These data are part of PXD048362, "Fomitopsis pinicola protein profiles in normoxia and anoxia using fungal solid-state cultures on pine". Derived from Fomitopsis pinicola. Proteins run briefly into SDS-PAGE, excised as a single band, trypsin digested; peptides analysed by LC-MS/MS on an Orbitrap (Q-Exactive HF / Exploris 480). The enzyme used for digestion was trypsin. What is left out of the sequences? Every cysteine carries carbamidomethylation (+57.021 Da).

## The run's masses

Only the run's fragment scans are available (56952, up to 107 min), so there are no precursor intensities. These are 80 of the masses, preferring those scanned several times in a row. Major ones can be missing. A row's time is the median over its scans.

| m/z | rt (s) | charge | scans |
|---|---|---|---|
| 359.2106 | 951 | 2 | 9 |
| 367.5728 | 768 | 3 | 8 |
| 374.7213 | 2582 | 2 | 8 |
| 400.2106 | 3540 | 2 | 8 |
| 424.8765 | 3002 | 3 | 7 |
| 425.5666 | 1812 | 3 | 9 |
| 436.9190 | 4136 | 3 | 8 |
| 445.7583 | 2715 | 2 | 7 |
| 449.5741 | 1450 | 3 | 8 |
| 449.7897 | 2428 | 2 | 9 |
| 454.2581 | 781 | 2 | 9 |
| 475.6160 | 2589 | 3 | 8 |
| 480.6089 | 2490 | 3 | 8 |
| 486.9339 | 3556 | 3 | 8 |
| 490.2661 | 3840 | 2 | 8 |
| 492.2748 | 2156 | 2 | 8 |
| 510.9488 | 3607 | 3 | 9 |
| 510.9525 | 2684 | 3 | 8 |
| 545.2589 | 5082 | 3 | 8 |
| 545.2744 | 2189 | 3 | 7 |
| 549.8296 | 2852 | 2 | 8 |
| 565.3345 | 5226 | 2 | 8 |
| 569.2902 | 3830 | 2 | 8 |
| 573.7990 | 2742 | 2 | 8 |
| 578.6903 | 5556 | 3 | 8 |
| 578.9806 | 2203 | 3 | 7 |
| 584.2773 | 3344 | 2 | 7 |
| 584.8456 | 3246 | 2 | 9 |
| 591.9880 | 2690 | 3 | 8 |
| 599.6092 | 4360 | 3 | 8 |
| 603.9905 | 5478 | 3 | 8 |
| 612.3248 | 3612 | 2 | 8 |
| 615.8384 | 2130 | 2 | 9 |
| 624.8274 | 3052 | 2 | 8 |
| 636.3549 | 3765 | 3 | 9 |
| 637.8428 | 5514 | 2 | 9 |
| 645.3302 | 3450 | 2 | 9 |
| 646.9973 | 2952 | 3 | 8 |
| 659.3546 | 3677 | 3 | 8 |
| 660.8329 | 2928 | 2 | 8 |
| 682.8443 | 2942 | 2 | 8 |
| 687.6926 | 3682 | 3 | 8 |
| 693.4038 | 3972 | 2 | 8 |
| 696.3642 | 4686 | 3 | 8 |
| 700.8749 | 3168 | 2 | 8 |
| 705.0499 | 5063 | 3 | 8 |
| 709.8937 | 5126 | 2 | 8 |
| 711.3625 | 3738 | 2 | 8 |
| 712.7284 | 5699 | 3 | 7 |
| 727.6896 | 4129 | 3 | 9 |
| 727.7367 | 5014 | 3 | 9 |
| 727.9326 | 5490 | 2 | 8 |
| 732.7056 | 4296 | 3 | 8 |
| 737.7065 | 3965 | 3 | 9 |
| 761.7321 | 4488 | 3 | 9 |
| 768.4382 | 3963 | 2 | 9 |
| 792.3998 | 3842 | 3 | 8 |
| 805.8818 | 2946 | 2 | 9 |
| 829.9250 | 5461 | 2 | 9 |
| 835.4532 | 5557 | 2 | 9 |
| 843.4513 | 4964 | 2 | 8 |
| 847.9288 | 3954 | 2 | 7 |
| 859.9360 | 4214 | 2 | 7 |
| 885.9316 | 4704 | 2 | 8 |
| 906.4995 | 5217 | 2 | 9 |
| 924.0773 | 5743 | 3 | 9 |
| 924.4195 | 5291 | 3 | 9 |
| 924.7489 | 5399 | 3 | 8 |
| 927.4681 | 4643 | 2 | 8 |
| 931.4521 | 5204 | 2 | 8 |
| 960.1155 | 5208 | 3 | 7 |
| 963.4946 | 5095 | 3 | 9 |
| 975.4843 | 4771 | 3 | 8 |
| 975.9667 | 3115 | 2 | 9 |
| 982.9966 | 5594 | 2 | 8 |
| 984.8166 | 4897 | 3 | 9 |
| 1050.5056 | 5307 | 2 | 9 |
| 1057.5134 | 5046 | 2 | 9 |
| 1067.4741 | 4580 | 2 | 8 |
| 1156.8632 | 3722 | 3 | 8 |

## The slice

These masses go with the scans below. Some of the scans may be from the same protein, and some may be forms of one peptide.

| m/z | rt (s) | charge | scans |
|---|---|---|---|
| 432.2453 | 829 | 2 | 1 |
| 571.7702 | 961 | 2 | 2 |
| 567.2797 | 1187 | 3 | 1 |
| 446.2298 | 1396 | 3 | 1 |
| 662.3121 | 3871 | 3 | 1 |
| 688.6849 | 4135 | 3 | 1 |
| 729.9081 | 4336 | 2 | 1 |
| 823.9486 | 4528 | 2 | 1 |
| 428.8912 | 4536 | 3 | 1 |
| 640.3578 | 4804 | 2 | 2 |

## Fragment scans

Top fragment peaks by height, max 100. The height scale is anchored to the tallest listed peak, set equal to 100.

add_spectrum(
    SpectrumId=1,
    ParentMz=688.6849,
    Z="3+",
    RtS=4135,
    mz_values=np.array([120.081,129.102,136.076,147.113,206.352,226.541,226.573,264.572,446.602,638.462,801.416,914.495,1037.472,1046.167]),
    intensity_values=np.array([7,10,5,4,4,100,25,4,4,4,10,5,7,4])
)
Call: IGPSHQAGSDSLLTASTFFK (confidence 0.60)
Source protein: poly(A)-specific ribonuclease (DAEQUDRAFT_732031, A0A165LWG9, Daedalea quercina), if the peptide is right
Assignments:
mz,ion
129.102,y1-H2O
801.416,y7
1037.472,b11
120.081,F immonium
914.495,y8
147.113,y1

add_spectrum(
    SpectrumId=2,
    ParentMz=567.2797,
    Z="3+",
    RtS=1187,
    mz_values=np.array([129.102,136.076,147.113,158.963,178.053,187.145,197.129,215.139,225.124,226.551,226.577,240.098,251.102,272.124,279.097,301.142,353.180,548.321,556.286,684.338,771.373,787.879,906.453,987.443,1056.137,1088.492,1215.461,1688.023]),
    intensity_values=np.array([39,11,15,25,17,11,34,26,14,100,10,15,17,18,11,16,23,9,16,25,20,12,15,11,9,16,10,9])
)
Call: ELQQLTDTSGASGHQK (confidence 0.90)
Source protein: U1 snRNP protein (FOMPIDRAFT_1110391, S8ELS9, Fomitopsis schrenkii)
Assignments:
mz,ion
129.102,y1-H2O
215.139,a2
684.338,y7
353.180,b3-H2O
771.373,y8
1088.492,y11
556.286,y5
147.113,y1
225.124,b2-H2O
987.443,y10

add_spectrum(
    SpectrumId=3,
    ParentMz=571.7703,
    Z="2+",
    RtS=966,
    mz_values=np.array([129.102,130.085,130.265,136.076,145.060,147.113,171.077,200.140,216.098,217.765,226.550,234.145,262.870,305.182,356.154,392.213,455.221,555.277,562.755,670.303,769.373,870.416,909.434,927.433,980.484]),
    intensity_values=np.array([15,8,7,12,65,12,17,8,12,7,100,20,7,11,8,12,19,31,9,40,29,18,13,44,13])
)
Call: SGAGTVDYSASK (confidence 0.99)
Source protein: NAD-binding protein (FOMPIDRAFT_95628, S8FH93, Fomitopsis schrenkii)
Assignments:
mz,ion
145.060,b2
927.433,y9
670.303,y6
555.277,y5
769.373,y7
234.145,y2
455.221,b6-H2O
870.416,y8
129.102,y1-H2O
909.434,y9-H2O
147.113,y1
216.098,b3
392.213,y4
136.076,Y immonium
305.182,y3
356.154,b5-H2O
130.085,y1-NH3

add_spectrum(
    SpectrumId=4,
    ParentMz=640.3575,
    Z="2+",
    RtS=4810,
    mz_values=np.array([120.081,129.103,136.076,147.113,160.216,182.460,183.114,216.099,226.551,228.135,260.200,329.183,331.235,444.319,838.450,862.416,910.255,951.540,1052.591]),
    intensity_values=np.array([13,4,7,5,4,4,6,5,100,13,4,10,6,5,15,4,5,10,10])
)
Call: INTLSCFLALK (confidence 0.99)
Source protein: NAD-binding protein (FOMPIDRAFT_95628, S8FH93, Fomitopsis schrenkii)
Assignments:
mz,ion
838.450,y7
120.081,F immonium
228.135,b2
1052.591,y9
951.540,y8
329.183,b3
331.235,y3
147.113,y1
444.319,y4
129.103,y1-H2O
260.200,y2

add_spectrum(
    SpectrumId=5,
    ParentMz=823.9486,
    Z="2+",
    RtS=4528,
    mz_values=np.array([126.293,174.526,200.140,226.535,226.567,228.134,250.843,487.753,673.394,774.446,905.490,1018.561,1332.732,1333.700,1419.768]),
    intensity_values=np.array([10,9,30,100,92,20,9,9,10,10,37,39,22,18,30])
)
Call: NLSGGSIIMTASVAGLR (confidence 0.90)
Source protein: NAD-binding protein (FOMPIDRAFT_95628, S8FH93, Fomitopsis schrenkii)
Assignments:
mz,ion
1018.561,y10
905.490,y9
200.140,a2
1419.768,y15
1332.732,y14
228.134,b2
774.446,y8
673.394,y7

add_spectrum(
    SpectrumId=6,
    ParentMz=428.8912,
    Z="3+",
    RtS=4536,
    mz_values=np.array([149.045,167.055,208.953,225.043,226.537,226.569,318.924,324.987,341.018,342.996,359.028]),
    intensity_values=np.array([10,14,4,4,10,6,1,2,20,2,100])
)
Call: no peptide assigned

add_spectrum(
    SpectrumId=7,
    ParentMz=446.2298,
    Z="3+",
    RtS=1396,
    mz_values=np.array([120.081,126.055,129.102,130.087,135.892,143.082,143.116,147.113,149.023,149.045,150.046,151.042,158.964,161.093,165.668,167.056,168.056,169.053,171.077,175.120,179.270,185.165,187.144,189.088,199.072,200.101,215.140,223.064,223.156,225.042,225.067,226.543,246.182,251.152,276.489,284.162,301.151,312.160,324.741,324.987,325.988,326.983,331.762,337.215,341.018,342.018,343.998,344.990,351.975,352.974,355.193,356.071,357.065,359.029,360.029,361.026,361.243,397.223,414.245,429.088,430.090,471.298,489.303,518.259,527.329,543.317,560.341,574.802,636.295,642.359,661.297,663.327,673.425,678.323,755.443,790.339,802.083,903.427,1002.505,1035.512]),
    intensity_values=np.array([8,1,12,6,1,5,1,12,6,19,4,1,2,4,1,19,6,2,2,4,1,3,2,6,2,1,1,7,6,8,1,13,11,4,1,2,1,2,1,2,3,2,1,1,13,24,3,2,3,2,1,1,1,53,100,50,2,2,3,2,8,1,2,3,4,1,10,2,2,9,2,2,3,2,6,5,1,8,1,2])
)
Call: STIEERYPDVK (confidence 0.90)
Source protein: NAD-binding protein (FOMPIDRAFT_95628, S8FH93, Fomitopsis schrenkii)
Assignments:
mz,ion
129.102,y1-H2O
147.113,y1
246.182,y2
130.087,y1-NH3
189.088,b2
161.093,a2
518.259,y8++
574.802,y9++
171.077,b2-H2O
284.162,b3-H2O
1035.512,y8
Apparently also in the isolation window: HLDLPAAR/2 at m/z 446.75, with y1 175.120, b2 251.152, y4 414.245, y5 527.329, y6 642.359, y7 755.443

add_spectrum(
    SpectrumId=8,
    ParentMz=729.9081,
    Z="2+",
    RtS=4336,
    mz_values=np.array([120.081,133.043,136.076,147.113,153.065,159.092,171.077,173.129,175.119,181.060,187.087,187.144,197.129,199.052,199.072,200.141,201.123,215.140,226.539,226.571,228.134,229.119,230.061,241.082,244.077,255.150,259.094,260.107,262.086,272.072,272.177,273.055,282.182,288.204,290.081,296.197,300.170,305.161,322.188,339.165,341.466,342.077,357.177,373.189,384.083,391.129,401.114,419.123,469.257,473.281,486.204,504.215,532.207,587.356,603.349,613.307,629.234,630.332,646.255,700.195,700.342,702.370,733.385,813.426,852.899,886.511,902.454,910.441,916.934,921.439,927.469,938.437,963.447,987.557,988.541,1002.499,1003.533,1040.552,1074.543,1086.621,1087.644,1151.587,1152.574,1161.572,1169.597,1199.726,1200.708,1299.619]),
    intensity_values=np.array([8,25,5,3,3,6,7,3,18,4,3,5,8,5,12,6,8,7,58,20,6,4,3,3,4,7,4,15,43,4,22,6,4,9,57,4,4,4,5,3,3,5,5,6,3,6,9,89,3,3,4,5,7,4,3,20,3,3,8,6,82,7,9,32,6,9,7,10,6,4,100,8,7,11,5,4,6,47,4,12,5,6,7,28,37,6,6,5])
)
Call: VCIVTGVGSLAGIGR (confidence 0.90)
Source protein: NAD-binding protein (FOMPIDRAFT_95628, S8FH93, Fomitopsis schrenkii)
Assignments:
mz,ion
133.043,C(cam) immonium
175.119,y1
260.107,b2
1086.621,y12
987.557,y11
886.511,y10
373.189,b3
1199.726,y13
630.332,b6
473.281,y5
Apparently also in the isolation window: CEEINISGSFFR/2 at m/z 729.84, with b2 290.081, y2 322.188, b3 419.123, y3 469.257, b4 532.207, y5 613.307, b5 646.255, y6 700.342, y7 813.426, y8 927.469, y9 1040.552, y10 1169.597

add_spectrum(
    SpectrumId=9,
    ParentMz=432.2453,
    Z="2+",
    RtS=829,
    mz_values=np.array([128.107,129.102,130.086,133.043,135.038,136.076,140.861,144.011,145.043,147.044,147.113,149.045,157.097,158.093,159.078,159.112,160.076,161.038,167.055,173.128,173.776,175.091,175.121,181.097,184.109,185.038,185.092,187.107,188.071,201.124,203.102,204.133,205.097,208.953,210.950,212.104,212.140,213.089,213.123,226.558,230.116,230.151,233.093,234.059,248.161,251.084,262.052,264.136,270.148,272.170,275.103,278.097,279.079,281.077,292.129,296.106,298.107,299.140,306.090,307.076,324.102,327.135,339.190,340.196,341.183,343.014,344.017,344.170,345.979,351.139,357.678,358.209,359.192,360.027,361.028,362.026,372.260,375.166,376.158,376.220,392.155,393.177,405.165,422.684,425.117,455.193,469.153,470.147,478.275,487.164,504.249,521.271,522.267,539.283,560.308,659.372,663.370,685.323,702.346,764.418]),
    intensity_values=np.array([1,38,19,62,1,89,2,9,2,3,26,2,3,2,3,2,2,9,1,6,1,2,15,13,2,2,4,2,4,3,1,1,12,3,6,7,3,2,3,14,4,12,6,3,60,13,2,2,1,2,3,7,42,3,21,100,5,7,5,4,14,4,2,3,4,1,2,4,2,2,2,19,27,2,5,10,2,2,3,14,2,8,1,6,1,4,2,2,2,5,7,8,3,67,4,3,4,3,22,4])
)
Call: VTGTSLGTK (confidence 0.90)
Source protein: SEC7 domain-containing protein (FOMPIDRAFT_153144, S8EJQ0, Fomitopsis schrenkii)
Assignments:
mz,ion
248.161,y2
129.102,y1-H2O
359.192,b4
147.113,y1
130.086,y1-NH3
230.151,a3
173.128,a2
764.418,y8
341.183,b4-H2O
663.370,y7
201.124,b2

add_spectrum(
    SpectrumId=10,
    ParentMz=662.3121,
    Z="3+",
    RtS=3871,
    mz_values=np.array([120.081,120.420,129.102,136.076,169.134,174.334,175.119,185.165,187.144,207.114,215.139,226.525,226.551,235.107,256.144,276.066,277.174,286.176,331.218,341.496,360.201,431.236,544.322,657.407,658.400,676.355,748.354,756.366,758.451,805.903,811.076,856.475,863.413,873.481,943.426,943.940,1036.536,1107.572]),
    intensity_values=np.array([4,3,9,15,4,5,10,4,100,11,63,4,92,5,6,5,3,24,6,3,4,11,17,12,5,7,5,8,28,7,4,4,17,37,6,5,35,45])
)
Call: VCDVCGAYLSVLDSDRR (confidence 0.90)
Source protein: U1 snRNP protein (FOMPIDRAFT_1110391, S8ELS9, Fomitopsis schrenkii)
Assignments:
mz,ion
863.413,y15++
136.076,Y immonium
175.119,y1
756.366,y13++
805.903,y14++
676.355,y12++
331.218,y2
943.426,y16++
Apparently also in the isolation window: TLAYDTILANAR/2 at m/z 661.36, with b2 215.139, b3 286.176, y3 360.201, y4 431.236, y5 544.322, y6 657.407, y7 758.451, y8 873.481, y9 1036.536, y10 1107.572

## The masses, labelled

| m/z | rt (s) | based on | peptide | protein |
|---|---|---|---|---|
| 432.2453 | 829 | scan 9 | VTGTSLGTK | SEC7 domain-containing protein (S8EJQ0) |
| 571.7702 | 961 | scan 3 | SGAGTVDYSASK | NAD-binding protein (S8FH93) |
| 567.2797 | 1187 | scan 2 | ELQQLTDTSGASGHQK | U1 snRNP protein (S8ELS9) |
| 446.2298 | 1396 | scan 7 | STIEERYPDVK | NAD-binding protein (S8FH93) |
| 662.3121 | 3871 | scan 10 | VCDVCGAYLSVLDSDRR | U1 snRNP protein (S8ELS9) |
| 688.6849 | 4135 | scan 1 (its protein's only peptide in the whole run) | IGPSHQAGSDSLLTASTFFK (uncertain) | poly(A)-specific ribonuclease (A0A165LWG9), if the peptide is right (rests on one peptide) |
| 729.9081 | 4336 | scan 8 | VCIVTGVGSLAGIGR | NAD-binding protein (S8FH93) |
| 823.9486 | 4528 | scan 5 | NLSGGSIIMTASVAGLR | NAD-binding protein (S8FH93) |
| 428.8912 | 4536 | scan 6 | unknown | - |
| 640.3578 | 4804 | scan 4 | INTLSCFLALK | NAD-binding protein (S8FH93) |

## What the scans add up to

- Scans 2 and 10: 2 peptides of U1 snRNP protein (FOMPIDRAFT_1110391, S8ELS9, Fomitopsis schrenkii). These scans cover residues 176-191 and 194-210 of its 297 residues.
- Scans 3, 4, 5, 7 and 8: 5 peptides of NAD-binding protein (FOMPIDRAFT_95628, S8FH93, Fomitopsis schrenkii). These scans cover residues 47-61, 90-100, 157-167 and 183-211 of its 314 residues.